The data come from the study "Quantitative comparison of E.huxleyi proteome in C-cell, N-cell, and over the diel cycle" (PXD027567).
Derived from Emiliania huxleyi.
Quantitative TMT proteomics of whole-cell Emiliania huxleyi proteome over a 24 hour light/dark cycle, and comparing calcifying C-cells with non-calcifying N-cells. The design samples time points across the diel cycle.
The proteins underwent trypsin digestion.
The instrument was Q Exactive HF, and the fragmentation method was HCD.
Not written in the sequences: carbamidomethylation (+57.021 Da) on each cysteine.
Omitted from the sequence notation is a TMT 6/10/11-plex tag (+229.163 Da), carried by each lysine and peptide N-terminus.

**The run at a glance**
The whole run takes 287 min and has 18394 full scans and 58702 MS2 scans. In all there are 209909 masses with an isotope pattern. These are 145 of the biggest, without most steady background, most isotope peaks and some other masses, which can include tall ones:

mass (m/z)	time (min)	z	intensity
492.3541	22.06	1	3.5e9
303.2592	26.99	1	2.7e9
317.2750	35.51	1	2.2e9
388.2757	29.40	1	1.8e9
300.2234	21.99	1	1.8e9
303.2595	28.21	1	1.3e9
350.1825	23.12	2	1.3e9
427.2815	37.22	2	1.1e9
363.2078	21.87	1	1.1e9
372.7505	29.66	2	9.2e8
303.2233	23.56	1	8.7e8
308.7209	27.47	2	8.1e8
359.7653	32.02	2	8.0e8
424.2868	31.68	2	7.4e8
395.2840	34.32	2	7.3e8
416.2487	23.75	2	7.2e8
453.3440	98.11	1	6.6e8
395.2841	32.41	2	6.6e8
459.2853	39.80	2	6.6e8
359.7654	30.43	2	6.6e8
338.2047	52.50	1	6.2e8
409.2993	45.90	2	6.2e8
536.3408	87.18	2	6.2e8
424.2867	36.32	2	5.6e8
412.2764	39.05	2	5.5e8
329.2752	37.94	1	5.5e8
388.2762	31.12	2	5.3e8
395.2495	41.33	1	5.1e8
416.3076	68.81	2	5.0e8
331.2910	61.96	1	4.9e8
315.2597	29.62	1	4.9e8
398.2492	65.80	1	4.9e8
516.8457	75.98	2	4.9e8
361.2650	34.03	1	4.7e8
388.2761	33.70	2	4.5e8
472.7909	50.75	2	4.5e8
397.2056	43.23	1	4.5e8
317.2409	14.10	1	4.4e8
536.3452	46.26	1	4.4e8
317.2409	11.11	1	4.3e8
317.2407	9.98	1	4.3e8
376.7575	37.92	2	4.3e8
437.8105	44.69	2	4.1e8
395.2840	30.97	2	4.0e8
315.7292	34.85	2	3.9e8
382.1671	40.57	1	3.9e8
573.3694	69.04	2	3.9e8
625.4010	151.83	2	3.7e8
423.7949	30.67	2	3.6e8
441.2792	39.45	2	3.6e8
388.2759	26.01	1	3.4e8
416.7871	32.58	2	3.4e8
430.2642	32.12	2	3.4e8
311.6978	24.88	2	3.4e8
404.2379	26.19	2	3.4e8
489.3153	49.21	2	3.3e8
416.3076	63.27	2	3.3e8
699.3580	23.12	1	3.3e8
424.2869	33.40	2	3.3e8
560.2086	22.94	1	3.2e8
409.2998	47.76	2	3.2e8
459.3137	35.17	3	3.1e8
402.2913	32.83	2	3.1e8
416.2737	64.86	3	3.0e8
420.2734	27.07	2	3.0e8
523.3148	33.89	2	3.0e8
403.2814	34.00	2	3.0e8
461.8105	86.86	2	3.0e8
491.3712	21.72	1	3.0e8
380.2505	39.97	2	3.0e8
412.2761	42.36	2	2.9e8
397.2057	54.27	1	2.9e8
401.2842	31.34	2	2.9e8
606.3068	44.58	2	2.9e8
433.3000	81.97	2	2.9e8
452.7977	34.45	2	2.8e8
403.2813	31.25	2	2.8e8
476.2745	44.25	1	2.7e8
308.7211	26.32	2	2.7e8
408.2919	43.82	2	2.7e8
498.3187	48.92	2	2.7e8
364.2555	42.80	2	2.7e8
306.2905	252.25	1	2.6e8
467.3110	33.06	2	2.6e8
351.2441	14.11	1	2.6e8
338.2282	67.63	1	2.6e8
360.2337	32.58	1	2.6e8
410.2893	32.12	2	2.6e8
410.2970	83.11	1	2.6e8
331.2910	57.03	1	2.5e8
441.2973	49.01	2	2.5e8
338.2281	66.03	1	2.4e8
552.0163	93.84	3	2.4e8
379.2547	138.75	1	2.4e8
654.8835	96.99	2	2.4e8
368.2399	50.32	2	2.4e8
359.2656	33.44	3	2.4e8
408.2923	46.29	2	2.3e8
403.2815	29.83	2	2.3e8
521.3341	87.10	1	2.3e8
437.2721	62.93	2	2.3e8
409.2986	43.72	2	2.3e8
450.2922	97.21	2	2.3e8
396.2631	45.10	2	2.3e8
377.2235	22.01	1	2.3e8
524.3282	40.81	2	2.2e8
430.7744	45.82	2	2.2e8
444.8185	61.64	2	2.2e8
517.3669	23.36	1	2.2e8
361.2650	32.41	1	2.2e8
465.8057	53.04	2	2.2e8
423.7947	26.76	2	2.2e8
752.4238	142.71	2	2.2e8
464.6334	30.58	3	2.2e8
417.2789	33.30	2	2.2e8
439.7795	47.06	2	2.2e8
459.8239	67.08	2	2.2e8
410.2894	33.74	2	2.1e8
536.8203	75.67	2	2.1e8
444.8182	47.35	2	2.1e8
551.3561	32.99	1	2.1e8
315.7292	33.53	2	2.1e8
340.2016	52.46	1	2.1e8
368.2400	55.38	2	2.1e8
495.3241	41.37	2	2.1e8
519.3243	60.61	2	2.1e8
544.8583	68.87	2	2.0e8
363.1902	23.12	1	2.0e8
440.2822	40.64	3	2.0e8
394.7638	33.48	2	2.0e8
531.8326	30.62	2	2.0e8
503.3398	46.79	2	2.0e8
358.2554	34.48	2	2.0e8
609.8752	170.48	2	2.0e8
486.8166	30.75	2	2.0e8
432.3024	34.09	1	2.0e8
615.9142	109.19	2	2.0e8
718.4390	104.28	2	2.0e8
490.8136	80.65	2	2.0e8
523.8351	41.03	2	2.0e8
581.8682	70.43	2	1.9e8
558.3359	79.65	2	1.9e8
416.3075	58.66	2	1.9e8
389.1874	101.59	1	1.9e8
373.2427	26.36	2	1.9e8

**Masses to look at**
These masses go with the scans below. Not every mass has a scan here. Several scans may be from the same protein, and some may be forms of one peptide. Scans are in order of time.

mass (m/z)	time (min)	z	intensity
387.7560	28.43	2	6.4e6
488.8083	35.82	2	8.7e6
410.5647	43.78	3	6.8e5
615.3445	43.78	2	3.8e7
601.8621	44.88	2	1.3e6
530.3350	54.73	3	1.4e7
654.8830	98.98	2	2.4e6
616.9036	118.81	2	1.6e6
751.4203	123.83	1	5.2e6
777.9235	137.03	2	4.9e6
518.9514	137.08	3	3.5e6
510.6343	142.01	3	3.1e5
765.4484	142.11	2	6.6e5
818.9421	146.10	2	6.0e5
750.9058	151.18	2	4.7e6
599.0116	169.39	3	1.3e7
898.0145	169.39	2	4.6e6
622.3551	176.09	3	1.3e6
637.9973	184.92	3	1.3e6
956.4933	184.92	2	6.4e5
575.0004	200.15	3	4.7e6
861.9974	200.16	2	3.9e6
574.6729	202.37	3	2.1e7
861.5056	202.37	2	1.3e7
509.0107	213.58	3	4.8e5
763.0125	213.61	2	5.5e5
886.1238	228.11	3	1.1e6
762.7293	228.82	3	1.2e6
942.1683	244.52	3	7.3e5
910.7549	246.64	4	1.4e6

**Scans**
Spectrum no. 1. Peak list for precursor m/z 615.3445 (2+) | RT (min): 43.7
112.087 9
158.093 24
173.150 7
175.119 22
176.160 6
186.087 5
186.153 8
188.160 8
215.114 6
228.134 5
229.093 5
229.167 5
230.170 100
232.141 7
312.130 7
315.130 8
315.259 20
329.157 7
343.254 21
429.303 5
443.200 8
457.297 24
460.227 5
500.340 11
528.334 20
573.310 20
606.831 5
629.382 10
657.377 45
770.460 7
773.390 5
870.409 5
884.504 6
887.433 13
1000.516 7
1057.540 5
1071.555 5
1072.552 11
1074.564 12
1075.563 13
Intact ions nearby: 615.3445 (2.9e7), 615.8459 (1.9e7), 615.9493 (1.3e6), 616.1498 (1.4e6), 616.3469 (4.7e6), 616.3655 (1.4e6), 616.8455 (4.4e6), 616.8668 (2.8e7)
Match: LNAEINNGR
P(correct): 99%
Protein: Light harvesting protein (EHUX00137_LOCUS42412, A0A6V2XBY8)
Peak annotations:
immonium R-NH3	112.087
y1-NH3	158.093
y1	175.119
int(NA)	186.087
y2-NH3	215.114
int(IN)	228.134
int(NN)	229.093
intact tag	230.170
y2	232.141
int(NAE)	315.130
a1	315.259
y3-NH3	329.157
b1	343.254
a2	429.303
y4-NH3	443.200
b2	457.297
y4	460.227
a3	500.340
b3	528.334
y5	573.310
parent-NH3 2+	606.831
a4	629.382
b4	657.377
b5	770.460
y7	773.390
y8-NH3	870.409
b6	884.504
y8	887.433

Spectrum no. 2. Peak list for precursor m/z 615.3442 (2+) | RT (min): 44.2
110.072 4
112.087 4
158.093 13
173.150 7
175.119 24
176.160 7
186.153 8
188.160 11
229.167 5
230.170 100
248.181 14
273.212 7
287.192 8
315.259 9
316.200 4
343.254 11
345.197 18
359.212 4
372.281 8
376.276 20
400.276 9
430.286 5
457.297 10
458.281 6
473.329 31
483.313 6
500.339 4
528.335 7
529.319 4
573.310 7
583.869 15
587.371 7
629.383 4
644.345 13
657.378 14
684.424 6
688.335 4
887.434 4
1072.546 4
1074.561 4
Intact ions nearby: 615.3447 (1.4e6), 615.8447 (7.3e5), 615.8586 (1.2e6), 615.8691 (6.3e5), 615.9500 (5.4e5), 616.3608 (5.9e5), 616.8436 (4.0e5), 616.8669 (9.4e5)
The same precursor as scan 1. Recurring here: scan 1's b1, b2, b3, b4, y1, y5 and y8.
Match: LNAEINNGR
P(correct): 99%
Protein: Light harvesting protein (EHUX00137_LOCUS42412, A0A6V2XBY8)
Peak annotations:
immonium R-NH3	112.087
y1-NH3	158.093
y1	175.119
intact tag	230.170
a1	315.259
b1	343.254
b2	457.297
a3	500.339
b3	528.335
y5	573.310
a4	629.383
b4	657.378
y8	887.434

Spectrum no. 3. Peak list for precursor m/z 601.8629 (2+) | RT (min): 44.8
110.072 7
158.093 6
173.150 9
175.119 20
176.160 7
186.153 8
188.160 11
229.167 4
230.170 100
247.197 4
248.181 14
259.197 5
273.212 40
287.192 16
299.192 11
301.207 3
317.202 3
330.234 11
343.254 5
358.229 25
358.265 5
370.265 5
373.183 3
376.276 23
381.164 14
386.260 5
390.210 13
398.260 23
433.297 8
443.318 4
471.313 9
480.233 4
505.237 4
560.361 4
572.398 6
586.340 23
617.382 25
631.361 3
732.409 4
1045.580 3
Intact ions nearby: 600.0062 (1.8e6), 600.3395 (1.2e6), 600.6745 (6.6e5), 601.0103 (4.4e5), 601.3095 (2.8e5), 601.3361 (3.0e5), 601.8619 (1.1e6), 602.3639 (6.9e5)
Match: GALDGPSK
P(correct): 99%
Protein: CS domain-containing protein (EMIHUDRAFT_441332, R1DEX2)
Peak annotations:
intact tag	230.170
a1	259.197
b1	287.192
a2	330.234
b2	358.229
y1-H2O	358.265
y1	376.276
a3	443.318
b3	471.313
y3	560.361
b4	586.340
y4	617.382
y5	732.409

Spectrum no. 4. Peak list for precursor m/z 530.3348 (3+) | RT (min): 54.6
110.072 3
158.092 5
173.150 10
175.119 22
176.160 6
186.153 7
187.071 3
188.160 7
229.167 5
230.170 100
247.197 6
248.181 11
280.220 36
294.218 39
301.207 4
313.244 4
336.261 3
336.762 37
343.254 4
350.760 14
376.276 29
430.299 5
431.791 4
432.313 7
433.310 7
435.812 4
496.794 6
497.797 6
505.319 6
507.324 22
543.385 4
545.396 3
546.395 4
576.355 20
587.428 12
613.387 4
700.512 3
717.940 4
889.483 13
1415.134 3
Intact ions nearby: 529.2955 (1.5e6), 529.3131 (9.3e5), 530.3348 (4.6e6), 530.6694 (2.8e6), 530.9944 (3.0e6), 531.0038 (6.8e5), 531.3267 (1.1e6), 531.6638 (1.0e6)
Match: KESPLAEK
P(correct): 55%
Protein: Uncharacterized protein (EMIHUDRAFT_106598, R1BB39), if the peptide is right
Peak annotations:
intact tag	230.170
b1 2+	294.218
y1	376.276
y2	505.319
b5 2+	507.324
y3	576.355
b1	587.428

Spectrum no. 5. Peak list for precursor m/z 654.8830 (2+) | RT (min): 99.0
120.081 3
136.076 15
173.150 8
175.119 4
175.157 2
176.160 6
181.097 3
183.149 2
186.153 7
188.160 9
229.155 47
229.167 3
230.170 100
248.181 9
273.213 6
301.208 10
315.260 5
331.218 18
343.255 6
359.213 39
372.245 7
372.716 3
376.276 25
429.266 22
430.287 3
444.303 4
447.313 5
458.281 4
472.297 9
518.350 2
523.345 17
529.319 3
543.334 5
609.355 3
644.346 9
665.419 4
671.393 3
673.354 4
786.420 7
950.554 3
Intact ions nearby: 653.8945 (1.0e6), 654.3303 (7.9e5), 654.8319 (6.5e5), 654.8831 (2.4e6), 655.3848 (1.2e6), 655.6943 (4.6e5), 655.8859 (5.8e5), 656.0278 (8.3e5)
Match: EVADFAAK
P(correct): 95%
Protein: CS domain-containing protein (EMIHUDRAFT_441332, R1DEX2)
Peak annotations:
immonium F	120.081
intact tag	230.170
a1	331.218
b1	359.213
y1	376.276
a2	430.287
y2	447.313
b2	458.281
y3	518.350
b3	529.319
b4	644.346
y4	665.419
y7	950.554

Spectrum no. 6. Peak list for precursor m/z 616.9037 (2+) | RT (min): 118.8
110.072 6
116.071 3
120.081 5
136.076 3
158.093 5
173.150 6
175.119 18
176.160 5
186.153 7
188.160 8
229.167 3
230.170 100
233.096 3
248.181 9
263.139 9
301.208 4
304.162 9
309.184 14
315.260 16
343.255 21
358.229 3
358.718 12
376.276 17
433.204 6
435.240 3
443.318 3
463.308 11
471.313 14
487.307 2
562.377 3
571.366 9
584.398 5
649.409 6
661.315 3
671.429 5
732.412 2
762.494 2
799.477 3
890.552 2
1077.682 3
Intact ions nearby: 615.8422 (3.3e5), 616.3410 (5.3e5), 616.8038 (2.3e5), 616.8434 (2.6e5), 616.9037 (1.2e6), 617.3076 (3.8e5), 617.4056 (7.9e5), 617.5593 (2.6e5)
Match: LQLSVSK
P(correct): 99%
Protein: AP-4 complex subunit epsilon-1 C-terminal domain-containing protein (EHUX00137_LOCUS11227, A0A7S3W6B2)
Peak annotations:
intact tag	230.170
a1	315.260
b1	343.255
y1	376.276
a2	443.318
y2	463.308
b2	471.313
y3	562.377
b3	584.398
y4	649.409
b4	671.429
y5	762.494
y6	890.552

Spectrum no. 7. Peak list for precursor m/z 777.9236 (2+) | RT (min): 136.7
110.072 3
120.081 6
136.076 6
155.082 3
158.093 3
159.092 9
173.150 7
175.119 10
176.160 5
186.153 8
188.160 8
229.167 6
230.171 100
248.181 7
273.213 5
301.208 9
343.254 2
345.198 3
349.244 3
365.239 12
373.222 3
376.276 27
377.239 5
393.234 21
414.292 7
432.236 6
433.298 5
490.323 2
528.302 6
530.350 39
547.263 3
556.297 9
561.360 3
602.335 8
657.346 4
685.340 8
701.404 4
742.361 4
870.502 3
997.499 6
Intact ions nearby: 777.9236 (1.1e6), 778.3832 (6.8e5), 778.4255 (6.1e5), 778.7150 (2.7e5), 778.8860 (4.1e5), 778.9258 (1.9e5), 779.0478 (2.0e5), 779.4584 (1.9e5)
Match: YYEGPWPGK
P(correct): 99%
Protein: Light harvesting protein (EHUX00137_LOCUS42412, A0A6V2XBY8)
Peak annotations:
immonium Y	136.076
immonium W	159.092
intact tag	230.171
a1	365.239
y1	376.276
b1	393.234
y2	433.298
a2	528.302
y3	530.350
b2	556.297
a3	657.346
b3	685.340
b4	742.361
y6	870.502

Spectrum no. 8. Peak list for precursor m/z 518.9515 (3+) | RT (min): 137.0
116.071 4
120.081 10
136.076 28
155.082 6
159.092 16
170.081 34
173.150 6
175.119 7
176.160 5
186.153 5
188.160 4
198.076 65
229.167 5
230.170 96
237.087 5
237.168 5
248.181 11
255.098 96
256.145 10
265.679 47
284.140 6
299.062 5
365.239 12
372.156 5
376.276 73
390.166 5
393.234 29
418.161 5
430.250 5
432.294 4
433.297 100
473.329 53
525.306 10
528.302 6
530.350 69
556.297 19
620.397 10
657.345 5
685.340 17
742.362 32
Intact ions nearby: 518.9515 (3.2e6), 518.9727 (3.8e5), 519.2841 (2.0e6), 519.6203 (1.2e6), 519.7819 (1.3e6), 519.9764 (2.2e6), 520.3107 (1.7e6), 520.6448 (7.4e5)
Same neutral mass as scan 7, in a different charge state and at about the same time. Recurring here: that scan's b1, b2, b3, b4, y1, y2 and y3.
Match: YYEGPWPGK
P(correct): 99%
Protein: Light harvesting protein (EHUX00137_LOCUS42412, A0A6V2XBY8)
Peak annotations:
immonium Y	136.076
int(GP)	155.082
immonium W	159.092
intact tag	230.170
int(PW-CO)	256.145
y3 2+	265.679
int(PW)	284.140
a1	365.239
y1	376.276
b1	393.234
y2	433.297
a2	528.302
y3	530.350
b2	556.297
a3	657.345
b3	685.340
b4	742.362

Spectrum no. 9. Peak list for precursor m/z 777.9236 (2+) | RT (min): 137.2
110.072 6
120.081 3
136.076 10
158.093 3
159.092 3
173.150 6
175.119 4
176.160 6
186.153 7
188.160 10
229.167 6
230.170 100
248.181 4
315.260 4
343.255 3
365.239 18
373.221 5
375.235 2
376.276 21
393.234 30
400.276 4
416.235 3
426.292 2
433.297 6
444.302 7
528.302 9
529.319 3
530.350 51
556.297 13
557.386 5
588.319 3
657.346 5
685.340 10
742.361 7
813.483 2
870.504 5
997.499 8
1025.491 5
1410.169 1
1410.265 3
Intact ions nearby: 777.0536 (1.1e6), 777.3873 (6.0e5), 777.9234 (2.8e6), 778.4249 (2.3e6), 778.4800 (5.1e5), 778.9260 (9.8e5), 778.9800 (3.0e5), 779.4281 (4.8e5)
Same precursor as scan 7. The peaks in common include scan 7's b1, b2, b3, b4, y1, y2, y3 and y6.
Match: YYEGPWPGK
P(correct): 99%
Protein: Light harvesting protein (EHUX00137_LOCUS42412, A0A6V2XBY8)
Peak annotations:
immonium Y	136.076
immonium W	159.092
intact tag	230.170
a1	365.239
y1	376.276
b1	393.234
y2	433.297
a2	528.302
y3	530.350
b2	556.297
a3	657.346
b3	685.340
b4	742.361
y5	813.483
y6	870.504
a6	997.499
b6	1025.491

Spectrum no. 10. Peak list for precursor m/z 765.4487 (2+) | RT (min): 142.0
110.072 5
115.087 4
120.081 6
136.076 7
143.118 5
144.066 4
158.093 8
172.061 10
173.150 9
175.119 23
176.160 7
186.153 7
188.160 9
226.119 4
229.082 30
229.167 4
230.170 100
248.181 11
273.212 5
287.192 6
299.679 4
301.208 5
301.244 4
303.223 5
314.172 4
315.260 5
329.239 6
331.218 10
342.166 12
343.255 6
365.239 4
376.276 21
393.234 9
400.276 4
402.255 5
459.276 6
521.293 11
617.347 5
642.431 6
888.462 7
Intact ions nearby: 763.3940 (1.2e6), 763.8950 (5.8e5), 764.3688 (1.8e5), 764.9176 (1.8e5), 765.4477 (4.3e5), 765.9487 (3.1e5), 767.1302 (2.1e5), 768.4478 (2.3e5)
Match: TAGASAAELAIGLR
P(correct): 90%
Protein: AP-4 complex subunit epsilon-1 C-terminal domain-containing protein (EHUX00137_LOCUS11227, A0A7S3W6B2)
Peak annotations:
y1-NH3	158.093
y1	175.119
intact tag	230.170
a1	303.223
b1	331.218
b2	402.255
b3	459.276
b5	617.347
y6	642.431
b8	888.462

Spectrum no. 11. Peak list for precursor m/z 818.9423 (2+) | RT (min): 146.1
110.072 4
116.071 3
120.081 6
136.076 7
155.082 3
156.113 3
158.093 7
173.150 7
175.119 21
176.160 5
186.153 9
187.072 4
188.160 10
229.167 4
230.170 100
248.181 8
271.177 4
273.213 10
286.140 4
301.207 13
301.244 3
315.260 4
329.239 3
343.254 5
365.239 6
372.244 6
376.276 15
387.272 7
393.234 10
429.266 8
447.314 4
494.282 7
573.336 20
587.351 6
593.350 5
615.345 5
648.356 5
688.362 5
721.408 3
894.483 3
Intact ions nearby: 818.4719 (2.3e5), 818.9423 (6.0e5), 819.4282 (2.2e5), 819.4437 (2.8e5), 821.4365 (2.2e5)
Match: YTVQLDDGEVLR
P(correct): 99%
Protein: Uncharacterized protein (EMIHUDRAFT_242420, R1CBP6)
Peak annotations:
immonium Y	136.076
y1-NH3	158.093
y1	175.119
intact tag	230.170
y2-NH3	271.177
int(GEV)	286.140
a1	365.239
y3	387.272
b1	393.234
b2	494.282
y5	573.336
b3	593.350
y6	688.362
b4	721.408

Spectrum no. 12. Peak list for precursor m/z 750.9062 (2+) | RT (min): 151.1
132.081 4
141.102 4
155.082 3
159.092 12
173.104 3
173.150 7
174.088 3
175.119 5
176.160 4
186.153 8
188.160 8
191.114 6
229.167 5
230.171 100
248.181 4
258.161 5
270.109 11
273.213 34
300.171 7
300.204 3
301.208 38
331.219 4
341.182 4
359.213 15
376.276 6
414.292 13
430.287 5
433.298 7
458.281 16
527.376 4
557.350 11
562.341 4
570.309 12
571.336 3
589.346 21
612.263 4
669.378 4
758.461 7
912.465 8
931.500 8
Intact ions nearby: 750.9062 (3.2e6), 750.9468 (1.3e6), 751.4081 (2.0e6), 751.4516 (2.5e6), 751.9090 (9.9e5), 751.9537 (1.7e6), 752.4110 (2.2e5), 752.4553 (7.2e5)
Match: APGDVAGDLW(ox)VR
P(correct): 25%
Protein: Light harvesting protein (EHUX00137_LOCUS42412, A0A6V2XBY8), if the peptide is right
Peak annotations:
immonium W	159.092
y1	175.119
intact tag	230.171
int(PGD)	270.109
a1	273.213
b1	301.208
b4	570.309
y4-H2O	571.336
y4	589.346
b5	669.378
b8	912.465
y8	931.500

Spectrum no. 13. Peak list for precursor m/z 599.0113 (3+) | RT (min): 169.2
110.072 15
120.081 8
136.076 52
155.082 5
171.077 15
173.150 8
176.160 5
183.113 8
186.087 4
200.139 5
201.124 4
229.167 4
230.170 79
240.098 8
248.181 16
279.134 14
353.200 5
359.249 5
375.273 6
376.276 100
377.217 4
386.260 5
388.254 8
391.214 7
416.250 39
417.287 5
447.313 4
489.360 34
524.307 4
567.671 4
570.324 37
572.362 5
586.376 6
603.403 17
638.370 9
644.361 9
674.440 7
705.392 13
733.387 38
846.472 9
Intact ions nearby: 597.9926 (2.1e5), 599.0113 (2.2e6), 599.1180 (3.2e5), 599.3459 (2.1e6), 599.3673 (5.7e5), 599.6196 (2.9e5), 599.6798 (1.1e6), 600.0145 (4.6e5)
Match: WPGYLSTSANIK
P(correct): 99%
Protein: Light harvesting protein (EHUX00137_LOCUS42412, A0A6V2XBY8)
Peak annotations:
immonium Y	136.076
int(PG)	155.082
int(LS-H2O)	183.113
int(AN)	186.087
int(LS)	201.124
intact tag	230.170
y1-NH3	359.249
y1	376.276
a1	388.254
b1	416.250
y2	489.360
b3	570.324
y3-NH3	586.376
y3	603.403
y4	674.440
a4	705.392
b4	733.387
b5	846.472

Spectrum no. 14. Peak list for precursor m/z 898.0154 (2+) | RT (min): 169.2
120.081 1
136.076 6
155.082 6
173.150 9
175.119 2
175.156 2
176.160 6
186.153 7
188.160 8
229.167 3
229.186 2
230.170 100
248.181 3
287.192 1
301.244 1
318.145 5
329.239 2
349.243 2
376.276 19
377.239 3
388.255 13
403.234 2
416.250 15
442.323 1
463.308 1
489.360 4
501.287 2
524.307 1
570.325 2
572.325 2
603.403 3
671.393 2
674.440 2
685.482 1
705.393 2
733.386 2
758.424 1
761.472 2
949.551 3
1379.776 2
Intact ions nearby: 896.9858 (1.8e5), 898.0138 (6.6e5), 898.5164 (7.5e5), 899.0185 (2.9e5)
Same neutral mass as scan 13, at another charge and at about the same time. Shared peaks include that scan's b1, b3, b4, y1, y2, y3 and y4.
Match: WPGYLSTSANIK
P(correct): 99%
Protein: Light harvesting protein (EHUX00137_LOCUS42412, A0A6V2XBY8)
Peak annotations:
immonium Y	136.076
intact tag	230.170
int(PGY)	318.145
y1	376.276
a1	388.255
b1	416.250
y2	489.360
b3	570.325
y3	603.403
y4	674.440
a4	705.393
b4	733.386
y5	761.472
y7	949.551
y11	1379.776

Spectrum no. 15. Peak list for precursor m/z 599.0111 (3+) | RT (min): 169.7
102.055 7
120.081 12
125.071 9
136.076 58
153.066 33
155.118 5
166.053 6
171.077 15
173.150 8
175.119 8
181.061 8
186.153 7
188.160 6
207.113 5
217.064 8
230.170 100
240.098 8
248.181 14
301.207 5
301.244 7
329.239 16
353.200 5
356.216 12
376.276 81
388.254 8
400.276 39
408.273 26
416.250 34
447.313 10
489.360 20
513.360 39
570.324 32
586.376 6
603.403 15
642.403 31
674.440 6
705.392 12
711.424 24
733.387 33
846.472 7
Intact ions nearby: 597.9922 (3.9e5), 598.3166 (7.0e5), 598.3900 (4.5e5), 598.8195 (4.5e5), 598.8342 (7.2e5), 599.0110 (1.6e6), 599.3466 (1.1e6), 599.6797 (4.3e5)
The same precursor as scan 13. Shared peaks include that scan's b1, b3, b4, b5, y1, y2, y3 and y4.
Match: WPGYLSTSANIK
P(correct): 99%
Protein: Light harvesting protein (EHUX00137_LOCUS42412, A0A6V2XBY8)
Peak annotations:
immonium Y	136.076
intact tag	230.170
y1	376.276
a1	388.254
b1	416.250
y2	489.360
b3	570.324
y3-NH3	586.376
y3	603.403
y4	674.440
a4	705.392
b4	733.387
b5	846.472

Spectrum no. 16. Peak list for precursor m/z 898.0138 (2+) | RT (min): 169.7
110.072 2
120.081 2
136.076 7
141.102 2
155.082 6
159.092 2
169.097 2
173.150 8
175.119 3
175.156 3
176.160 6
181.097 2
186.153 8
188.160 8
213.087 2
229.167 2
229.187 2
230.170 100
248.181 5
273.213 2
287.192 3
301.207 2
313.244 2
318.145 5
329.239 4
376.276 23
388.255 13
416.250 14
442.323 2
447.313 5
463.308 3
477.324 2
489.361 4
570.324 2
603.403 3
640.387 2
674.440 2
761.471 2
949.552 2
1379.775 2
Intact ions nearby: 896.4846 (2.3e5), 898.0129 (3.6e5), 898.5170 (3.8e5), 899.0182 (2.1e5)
Same neutral mass as scan 13, in a different charge state. Shared peaks include that scan's b1, b3, y1, y2, y3 and y4.
Match: WPGYLSTSANIK
P(correct): 99%
Protein: Light harvesting protein (EHUX00137_LOCUS42412, A0A6V2XBY8)
Peak annotations:
immonium Y	136.076
immonium W	159.092
intact tag	230.170
int(PGY)	318.145
y1	376.276
a1	388.255
b1	416.250
y2	489.361
b3	570.324
y3	603.403
y4	674.440
y5	761.471
y7	949.552
y11	1379.775

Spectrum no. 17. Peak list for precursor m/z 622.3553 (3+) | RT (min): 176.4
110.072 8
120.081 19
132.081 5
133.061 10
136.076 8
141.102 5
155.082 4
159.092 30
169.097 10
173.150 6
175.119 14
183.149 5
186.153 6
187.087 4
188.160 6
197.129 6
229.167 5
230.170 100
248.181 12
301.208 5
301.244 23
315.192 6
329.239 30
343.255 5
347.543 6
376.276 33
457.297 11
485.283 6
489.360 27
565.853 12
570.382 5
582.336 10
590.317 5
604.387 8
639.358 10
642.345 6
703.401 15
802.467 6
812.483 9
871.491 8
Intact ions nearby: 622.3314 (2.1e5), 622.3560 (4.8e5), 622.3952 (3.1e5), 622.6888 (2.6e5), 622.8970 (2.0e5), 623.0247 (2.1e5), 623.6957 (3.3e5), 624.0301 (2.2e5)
Match: VM(ox)GGLPAIEIGPPVNR
P(correct): 99%
Protein: Uncharacterized protein (EMIHUDRAFT_218312, R1DA41)
Peak annotations:
y1	175.119
intact tag	230.170
a1	301.244
b1	329.239
y4	485.283
y5	582.336
b4	590.317
y6	639.358
b5	703.401
b7	871.491

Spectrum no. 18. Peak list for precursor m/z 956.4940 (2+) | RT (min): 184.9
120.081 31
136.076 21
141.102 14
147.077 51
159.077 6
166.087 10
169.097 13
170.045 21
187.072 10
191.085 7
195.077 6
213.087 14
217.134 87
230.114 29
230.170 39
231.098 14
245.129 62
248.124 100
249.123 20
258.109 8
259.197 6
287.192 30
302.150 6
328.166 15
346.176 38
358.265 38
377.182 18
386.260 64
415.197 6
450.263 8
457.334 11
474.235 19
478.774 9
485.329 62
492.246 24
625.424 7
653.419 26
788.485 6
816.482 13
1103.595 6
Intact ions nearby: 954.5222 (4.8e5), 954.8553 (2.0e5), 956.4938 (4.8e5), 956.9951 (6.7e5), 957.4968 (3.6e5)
Match: GVVPAYTGEVM(ox)APFTQ
P(correct): 99%
Protein: Light harvesting protein (Lhcf16_2, R1B4H5)
Peak annotations:
immonium F	120.081
immonium Y	136.076
int(PA-CO)	141.102
y1	147.077
int(TG)	159.077
int(PA)	169.097
int(GE)	187.072
int(PF-CO)	217.134
y2-H2O	230.114
intact tag	230.170
y2-NH3	231.098
int(PF)	245.129
y2	248.124
int(FT)	249.123
a1	259.197
b1	287.192
int(PFT-H2O)	328.166
int(PFT)	346.176
a2	358.265
y3-H2O	377.182
b2	386.260
a3	457.334
y4-H2O	474.235
b3	485.329
y4	492.246
a5	625.424
b5	653.419
a6	788.485
b6	816.482
b9	1103.595

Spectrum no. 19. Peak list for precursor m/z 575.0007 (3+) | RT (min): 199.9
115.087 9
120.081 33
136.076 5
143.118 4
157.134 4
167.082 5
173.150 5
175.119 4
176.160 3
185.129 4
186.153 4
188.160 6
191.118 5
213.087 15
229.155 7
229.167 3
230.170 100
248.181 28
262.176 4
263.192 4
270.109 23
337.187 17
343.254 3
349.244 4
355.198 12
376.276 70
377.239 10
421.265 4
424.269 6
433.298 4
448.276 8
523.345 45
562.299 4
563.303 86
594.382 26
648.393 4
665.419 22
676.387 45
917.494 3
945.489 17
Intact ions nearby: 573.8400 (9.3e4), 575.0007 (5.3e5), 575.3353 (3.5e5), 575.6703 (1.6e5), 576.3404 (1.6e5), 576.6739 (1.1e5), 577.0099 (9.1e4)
Match: FADLPN(deam)GIAAFK
P(correct): 95%
Protein: Light harvesting protein (EHUX00137_LOCUS42412, A0A6V2XBY8)
Peak annotations:
immonium F	120.081
int(IA-CO)	157.134
int(IA)	185.129
int(PN(deam))	213.087
intact tag	230.170
y2 2+	262.176
int(PN(deam)G)	270.109
a1	349.244
y1	376.276
b1	377.239
b2	448.276
y2	523.345
b3	563.303
y3	594.382
y4-NH3	648.393
y4	665.419
b4	676.387
a7	917.494
b7	945.489

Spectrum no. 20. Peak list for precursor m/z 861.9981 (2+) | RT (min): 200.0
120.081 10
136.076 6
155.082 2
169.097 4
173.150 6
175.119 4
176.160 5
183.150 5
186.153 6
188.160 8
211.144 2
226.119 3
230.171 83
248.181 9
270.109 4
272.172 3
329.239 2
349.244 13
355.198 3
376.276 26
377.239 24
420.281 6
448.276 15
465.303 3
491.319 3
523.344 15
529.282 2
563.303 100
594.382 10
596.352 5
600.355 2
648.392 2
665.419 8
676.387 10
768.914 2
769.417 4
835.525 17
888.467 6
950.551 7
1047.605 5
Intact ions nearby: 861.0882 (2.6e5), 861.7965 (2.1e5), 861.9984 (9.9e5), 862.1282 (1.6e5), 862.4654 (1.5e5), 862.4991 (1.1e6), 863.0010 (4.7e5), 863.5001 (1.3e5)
The same neutral mass as scan 19, in a different charge state and at about the same time. Recurring here: scan 19's b1, b2, b3, b4, y1, y2, y3 and y4.
Match: FADLPN(deam)GIAAFK
P(correct): 99%
Protein: Light harvesting protein (EHUX00137_LOCUS42412, A0A6V2XBY8)
Peak annotations:
immonium F	120.081
int(LP-CO)	183.150
int(LP)	211.144
intact tag	230.171
int(PN(deam)G)	270.109
a1	349.244
y1	376.276
b1	377.239
a2	420.281
b2	448.276
y2	523.344
b3	563.303
y3	594.382
y4-NH3	648.392
y4	665.419
b4	676.387
y6	835.525
b6	888.467
y7	950.551
y8	1047.605

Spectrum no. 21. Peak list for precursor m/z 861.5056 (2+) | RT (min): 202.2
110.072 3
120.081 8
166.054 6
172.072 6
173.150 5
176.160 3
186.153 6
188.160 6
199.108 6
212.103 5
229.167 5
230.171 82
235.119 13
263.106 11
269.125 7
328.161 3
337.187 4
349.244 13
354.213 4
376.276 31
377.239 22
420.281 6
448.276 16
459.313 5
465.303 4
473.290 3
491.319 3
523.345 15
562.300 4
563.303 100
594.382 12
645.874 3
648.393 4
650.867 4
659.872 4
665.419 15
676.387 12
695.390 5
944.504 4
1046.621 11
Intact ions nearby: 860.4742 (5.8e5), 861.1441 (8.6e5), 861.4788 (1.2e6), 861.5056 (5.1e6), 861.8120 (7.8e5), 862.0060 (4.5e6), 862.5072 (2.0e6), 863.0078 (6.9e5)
Compared with scan 19, the neutral mass is about 0.98 Da lighter. Shared peaks include scan 19's b1, b2, b3, b4, y1, y2, y3 and y4. Moved by the same mass: scan 19's b7 to 944.504.
Match: FADLPNGIAAFK
P(correct): 99%
Protein: Light harvesting protein (EHUX00137_LOCUS42412, A0A6V2XBY8)
Peak annotations:
immonium F	120.081
int(NG)	172.072
int(PN)	212.103
intact tag	230.171
int(PNG)	269.125
a1	349.244
y1	376.276
b1	377.239
a2	420.281
b2	448.276
y2	523.345
b3	563.303
y3	594.382
y4-NH3	648.393
y4	665.419
b4	676.387
b7	944.504
y8	1046.621

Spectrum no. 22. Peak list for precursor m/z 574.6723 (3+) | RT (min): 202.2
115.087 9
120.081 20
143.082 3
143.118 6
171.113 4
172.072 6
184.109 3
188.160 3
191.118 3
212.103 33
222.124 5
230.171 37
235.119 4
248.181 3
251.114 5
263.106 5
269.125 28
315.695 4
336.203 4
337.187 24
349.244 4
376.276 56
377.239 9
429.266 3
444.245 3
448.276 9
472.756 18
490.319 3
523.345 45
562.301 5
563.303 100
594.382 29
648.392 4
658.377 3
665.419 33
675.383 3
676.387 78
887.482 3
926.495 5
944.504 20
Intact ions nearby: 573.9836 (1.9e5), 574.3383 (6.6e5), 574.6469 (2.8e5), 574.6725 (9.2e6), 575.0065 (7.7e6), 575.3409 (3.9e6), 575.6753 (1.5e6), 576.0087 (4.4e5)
Same neutral mass as scan 21, at another charge and at about the same time. Shared peaks include scan 21's b2, b3, b4, b7, y1, y2, y3 and y4.
Match: FADLPNGIAAFK
P(correct): 99%
Protein: Light harvesting protein (EHUX00137_LOCUS42412, A0A6V2XBY8)
Peak annotations:
int(AA-CO)	115.087
immonium F	120.081
int(AA)	143.082
int(GI-CO)	143.118
int(GI)	171.113
int(NG)	172.072
int(PN-CO)	184.109
int(PN)	212.103
intact tag	230.171
int(PNG)	269.125
a1	349.244
y1	376.276
b1	377.239
b2	448.276
y2	523.345
b3	563.303
y3	594.382
y4-NH3	648.392
b4-H2O	658.377
y4	665.419
b4	676.387
b6	887.482
b7-H2O	926.495
b7	944.504

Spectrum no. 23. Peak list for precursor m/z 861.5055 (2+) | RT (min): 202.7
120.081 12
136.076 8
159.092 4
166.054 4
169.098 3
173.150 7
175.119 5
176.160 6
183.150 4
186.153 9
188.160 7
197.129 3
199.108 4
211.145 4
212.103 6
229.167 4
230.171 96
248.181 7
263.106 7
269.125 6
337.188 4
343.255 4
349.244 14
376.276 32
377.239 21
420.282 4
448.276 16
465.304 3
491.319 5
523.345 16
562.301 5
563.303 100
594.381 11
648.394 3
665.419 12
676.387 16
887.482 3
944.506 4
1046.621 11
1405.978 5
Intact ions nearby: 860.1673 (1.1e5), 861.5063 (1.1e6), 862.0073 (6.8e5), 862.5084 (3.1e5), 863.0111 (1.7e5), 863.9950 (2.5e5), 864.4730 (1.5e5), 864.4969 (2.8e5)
Same precursor as scan 21. The peaks in common include scan 21's b3, b4, b7, y1, y2, y3, y4 and y8.
Match: FADLPNGIAAFK
P(correct): 99%
Protein: Light harvesting protein (EHUX00137_LOCUS42412, A0A6V2XBY8)
Peak annotations:
immonium F	120.081
int(LP-CO)	183.150
int(LP)	211.145
int(PN)	212.103
intact tag	230.171
int(PNG)	269.125
a1	349.244
y1	376.276
b1	377.239
a2	420.282
b2	448.276
y2	523.345
b3	563.303
y3	594.381
y4-NH3	648.394
y4	665.419
b4	676.387
b6	887.482
b7	944.506
y8	1046.621

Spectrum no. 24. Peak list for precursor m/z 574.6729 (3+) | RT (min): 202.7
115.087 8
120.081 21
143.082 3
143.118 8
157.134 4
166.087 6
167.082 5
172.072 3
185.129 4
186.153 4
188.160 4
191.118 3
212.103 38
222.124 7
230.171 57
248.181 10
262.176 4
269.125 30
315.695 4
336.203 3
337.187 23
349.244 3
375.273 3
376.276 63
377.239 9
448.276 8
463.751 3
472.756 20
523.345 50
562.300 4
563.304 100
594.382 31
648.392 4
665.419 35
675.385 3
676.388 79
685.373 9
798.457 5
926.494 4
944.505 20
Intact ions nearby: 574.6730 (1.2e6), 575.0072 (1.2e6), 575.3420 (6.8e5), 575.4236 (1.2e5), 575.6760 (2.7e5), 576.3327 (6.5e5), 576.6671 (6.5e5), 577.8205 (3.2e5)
The same neutral mass as scan 21, at another charge. Recurring here: that scan's b2, b3, b4, b7, y1, y2, y3 and y4.
Match: FADLPNGIAAFK
P(correct): 99%
Protein: Light harvesting protein (EHUX00137_LOCUS42412, A0A6V2XBY8)
Peak annotations:
int(AA-CO)	115.087
immonium F	120.081
int(AA)	143.082
int(IA-CO)	157.134
int(NG)	172.072
int(IA)	185.129
int(PN)	212.103
intact tag	230.171
y2 2+	262.176
int(PNG)	269.125
a1	349.244
y1	376.276
b1	377.239
b2	448.276
y2	523.345
b3	563.304
y3	594.382
y4-NH3	648.392
y4	665.419
b4	676.388
b7-H2O	926.494
b7	944.505

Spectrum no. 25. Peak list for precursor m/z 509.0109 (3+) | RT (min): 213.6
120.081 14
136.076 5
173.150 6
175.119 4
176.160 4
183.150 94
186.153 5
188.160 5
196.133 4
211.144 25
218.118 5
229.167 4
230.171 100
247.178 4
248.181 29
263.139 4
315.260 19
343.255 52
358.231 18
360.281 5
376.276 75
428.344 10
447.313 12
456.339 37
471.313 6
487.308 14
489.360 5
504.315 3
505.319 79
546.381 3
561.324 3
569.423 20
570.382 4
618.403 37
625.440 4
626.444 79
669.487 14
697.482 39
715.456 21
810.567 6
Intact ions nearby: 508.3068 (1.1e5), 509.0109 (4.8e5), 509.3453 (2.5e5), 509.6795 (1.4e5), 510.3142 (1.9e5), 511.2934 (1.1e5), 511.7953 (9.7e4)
Match: LILGALPLEK
P(correct): 99%
Protein: Protein-tyrosine phosphatase (EHUX00137_LOCUS48459, R1E0E7)
Peak annotations:
int(LP-CO)	183.150
int(LP)	211.144
intact tag	230.171
a1	315.260
b1	343.255
y4 2+	358.231
y1	376.276
a2	428.344
b2	456.339
y2-H2O	487.308
y2	505.319
b3	569.423
y3	618.403
b4	626.444
a5	669.487
b5	697.482
y4	715.456
b6	810.567

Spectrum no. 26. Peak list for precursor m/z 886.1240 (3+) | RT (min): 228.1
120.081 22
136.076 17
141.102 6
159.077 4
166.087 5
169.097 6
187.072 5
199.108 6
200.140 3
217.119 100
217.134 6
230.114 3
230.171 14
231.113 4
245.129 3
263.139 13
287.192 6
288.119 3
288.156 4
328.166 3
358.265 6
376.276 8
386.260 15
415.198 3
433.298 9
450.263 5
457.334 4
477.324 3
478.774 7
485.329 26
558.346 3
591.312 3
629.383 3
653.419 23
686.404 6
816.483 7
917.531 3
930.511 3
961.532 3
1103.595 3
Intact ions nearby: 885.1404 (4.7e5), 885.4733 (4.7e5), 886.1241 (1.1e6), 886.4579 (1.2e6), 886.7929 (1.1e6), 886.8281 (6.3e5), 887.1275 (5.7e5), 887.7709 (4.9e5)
Against scan 18, this peptide measures about 744.38 Da heavier. Shared peaks include that scan's b1, b2, b3, b5, b6 and b9.
Match: GVVPAYTGEVM(ox)APFTQNIFTAPT
P(correct): 90%
Protein: Light harvesting protein (Lhcf16_2, R1B4H5)
Peak annotations:
immonium F	120.081
immonium Y	136.076
int(PA-CO)	141.102
int(TG)	159.077
int(PA)	169.097
int(GE)	187.072
y2-H2O	199.108
y2	217.119
int(PF-CO)	217.134
int(TQ)	230.114
intact tag	230.171
int(PF)	245.129
b1	287.192
int(TGE)	288.119
y3	288.156
a2	358.265
b2	386.260
a3	457.334
b3	485.329
b5	653.419
b6	816.483
b7	917.531
b9	1103.595

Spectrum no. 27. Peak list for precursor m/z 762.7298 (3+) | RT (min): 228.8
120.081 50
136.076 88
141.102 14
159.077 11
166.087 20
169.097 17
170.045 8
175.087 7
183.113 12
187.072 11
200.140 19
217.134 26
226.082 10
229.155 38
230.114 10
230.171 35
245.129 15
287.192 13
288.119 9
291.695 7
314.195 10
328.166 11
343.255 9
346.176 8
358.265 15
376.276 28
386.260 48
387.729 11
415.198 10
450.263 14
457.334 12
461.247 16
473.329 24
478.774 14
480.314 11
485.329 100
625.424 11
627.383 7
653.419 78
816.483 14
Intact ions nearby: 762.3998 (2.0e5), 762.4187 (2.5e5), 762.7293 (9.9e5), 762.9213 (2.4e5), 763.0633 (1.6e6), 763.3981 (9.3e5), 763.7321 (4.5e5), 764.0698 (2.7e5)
Relative to scan 26, the neutral mass is about 370.18 Da lighter. The peaks in common include that scan's b1, b2, b3, b5 and b6.
Match: GVVPAYTGEVM(ox)APFTQNIF
P(correct): 75%
Protein: Light harvesting protein (Lhcf16_2, R1B4H5), if the peptide is right
Peak annotations:
immonium F	120.081
immonium Y	136.076
int(PA-CO)	141.102
int(TG)	159.077
y1	166.087
int(PA)	169.097
int(GE)	187.072
int(PF-CO)	217.134
int(TQ)	230.114
intact tag	230.171
int(PF)	245.129
b1	287.192
int(TGE)	288.119
int(PFT-H2O)	328.166
int(PFT)	346.176
a2	358.265
b2	386.260
a3	457.334
b3	485.329
a5	625.424
b5	653.419
b6	816.483

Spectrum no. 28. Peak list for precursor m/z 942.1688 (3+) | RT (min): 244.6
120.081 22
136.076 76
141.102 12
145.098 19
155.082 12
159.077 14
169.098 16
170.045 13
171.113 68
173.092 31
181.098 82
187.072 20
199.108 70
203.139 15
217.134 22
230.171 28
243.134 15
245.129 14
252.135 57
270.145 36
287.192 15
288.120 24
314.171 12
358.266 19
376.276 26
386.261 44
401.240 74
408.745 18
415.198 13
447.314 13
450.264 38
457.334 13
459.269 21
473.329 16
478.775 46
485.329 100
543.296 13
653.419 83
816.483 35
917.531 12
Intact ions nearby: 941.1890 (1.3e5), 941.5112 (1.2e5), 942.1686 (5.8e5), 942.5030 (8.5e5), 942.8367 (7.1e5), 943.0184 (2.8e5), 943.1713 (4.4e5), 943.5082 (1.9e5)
Relative to scan 26, this peptide measures about 168.13 Da heavier. The peaks in common include scan 26's b1, b2, b3, b5, b6 and b7.
Match: GVVPAYTGEVMAPFTQNIFTAPTAL
P(correct): 90%
Protein: Light harvesting protein (Lhcf16_2, R1B4H5)
Peak annotations:
immonium F	120.081
immonium Y	136.076
y2	203.139
intact tag	230.171
int(TAP-H2O)	252.135
int(TAP)	270.145
b1	287.192
int(TGE)	288.120
a2	358.266
b2	386.261
y4	401.240
a3	457.334
b3	485.329
b5	653.419
b6	816.483
b7	917.531

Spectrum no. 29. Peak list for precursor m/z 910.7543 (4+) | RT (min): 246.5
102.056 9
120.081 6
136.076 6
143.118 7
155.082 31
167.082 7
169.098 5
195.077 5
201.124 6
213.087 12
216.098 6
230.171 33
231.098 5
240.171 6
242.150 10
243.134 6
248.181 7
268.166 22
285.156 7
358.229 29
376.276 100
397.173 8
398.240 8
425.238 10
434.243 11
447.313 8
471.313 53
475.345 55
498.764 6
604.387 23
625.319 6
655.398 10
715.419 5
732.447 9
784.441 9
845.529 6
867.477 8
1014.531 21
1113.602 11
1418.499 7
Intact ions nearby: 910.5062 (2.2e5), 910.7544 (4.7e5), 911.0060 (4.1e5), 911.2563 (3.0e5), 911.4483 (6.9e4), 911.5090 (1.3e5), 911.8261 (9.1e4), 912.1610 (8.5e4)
Match: no reliable match

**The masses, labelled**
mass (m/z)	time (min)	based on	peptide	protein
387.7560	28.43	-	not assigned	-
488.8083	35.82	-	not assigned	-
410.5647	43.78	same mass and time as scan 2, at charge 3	LNAEINNGR	Light harvesting protein (A0A6V2XBY8)
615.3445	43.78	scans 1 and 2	LNAEINNGR	Light harvesting protein (A0A6V2XBY8)
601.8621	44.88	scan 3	GALDGPSK	CS domain-containing protein (R1DEX2)
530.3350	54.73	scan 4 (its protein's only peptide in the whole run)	KESPLAEK (uncertain)	Uncharacterized protein (R1BB39), if the peptide is right (rests on one peptide)
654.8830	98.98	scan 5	EVADFAAK	CS domain-containing protein (R1DEX2)
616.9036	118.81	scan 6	LQLSVSK	AP-4 complex subunit epsilon-1 C-terminal domain-containing protein (A0A7S3W6B2)
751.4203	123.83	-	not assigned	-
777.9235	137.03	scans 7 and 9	YYEGPWPGK	Light harvesting protein (A0A6V2XBY8)
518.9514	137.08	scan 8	YYEGPWPGK	Light harvesting protein (A0A6V2XBY8)
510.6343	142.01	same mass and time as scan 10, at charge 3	TAGASAAELAIGLR	AP-4 complex subunit epsilon-1 C-terminal domain-containing protein (A0A7S3W6B2)
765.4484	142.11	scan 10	TAGASAAELAIGLR	AP-4 complex subunit epsilon-1 C-terminal domain-containing protein (A0A7S3W6B2)
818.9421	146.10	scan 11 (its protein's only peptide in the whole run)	YTVQLDDGEVLR	Uncharacterized protein (R1CBP6) (rests on one peptide)
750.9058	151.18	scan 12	APGDVAGDLW(ox)VR (only a guess)	Light harvesting protein (A0A6V2XBY8), if the peptide is right
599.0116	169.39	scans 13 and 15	WPGYLSTSANIK	Light harvesting protein (A0A6V2XBY8)
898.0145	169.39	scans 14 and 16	WPGYLSTSANIK	Light harvesting protein (A0A6V2XBY8)
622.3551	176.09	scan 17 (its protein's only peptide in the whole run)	VM(ox)GGLPAIEIGPPVNR	Uncharacterized protein (R1DA41) (rests on one peptide)
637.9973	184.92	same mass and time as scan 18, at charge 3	GVVPAYTGEVM(ox)APFTQ	Light harvesting protein (R1B4H5)
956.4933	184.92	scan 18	GVVPAYTGEVM(ox)APFTQ	Light harvesting protein (R1B4H5)
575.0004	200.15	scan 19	FADLPN(deam)GIAAFK	Light harvesting protein (A0A6V2XBY8)
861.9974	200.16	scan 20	FADLPN(deam)GIAAFK	Light harvesting protein (A0A6V2XBY8)
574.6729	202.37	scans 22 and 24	FADLPNGIAAFK	Light harvesting protein (A0A6V2XBY8)
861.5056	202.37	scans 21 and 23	FADLPNGIAAFK	Light harvesting protein (A0A6V2XBY8)
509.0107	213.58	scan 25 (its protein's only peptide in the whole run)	LILGALPLEK	Protein-tyrosine phosphatase (R1E0E7) (rests on one peptide)
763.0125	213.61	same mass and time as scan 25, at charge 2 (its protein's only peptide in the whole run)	LILGALPLEK	Protein-tyrosine phosphatase (R1E0E7) (rests on one peptide)
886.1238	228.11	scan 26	GVVPAYTGEVM(ox)APFTQNIFTAPT	Light harvesting protein (R1B4H5)
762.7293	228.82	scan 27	GVVPAYTGEVM(ox)APFTQNIF (uncertain)	Light harvesting protein (R1B4H5), if the peptide is right
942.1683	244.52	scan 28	GVVPAYTGEVMAPFTQNIFTAPTAL	Light harvesting protein (R1B4H5)
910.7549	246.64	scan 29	not assigned	-

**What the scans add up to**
- Scans 1, 2, 7, 8, 9, 13, 14, 15, 16, 19, 20, 21, 22, 23 and 24: 4 peptides of Light harvesting protein (EHUX00137_LOCUS42412, A0A6V2XBY8). These scans cover residues 8-31, 55-63 and 91-99 of its 220 residues. Scan 12 may belong here too.
- Scans 3 and 5: 2 peptides of CS domain-containing protein (EMIHUDRAFT_441332, R1DEX2). These scans cover residues 139-146 and 325-332 of its 533 residues.
- Scans 6 and 10: 2 peptides of AP-4 complex subunit epsilon-1 C-terminal domain-containing protein (EHUX00137_LOCUS11227, A0A7S3W6B2). These scans cover residues 63-83 of its 343 residues.
- Scans 18, 26 and 28: 3 peptides of Light harvesting protein (Lhcf16_2, R1B4H5). These scans cover residues 238-262 of its 262 residues. Scan 27 may belong here too.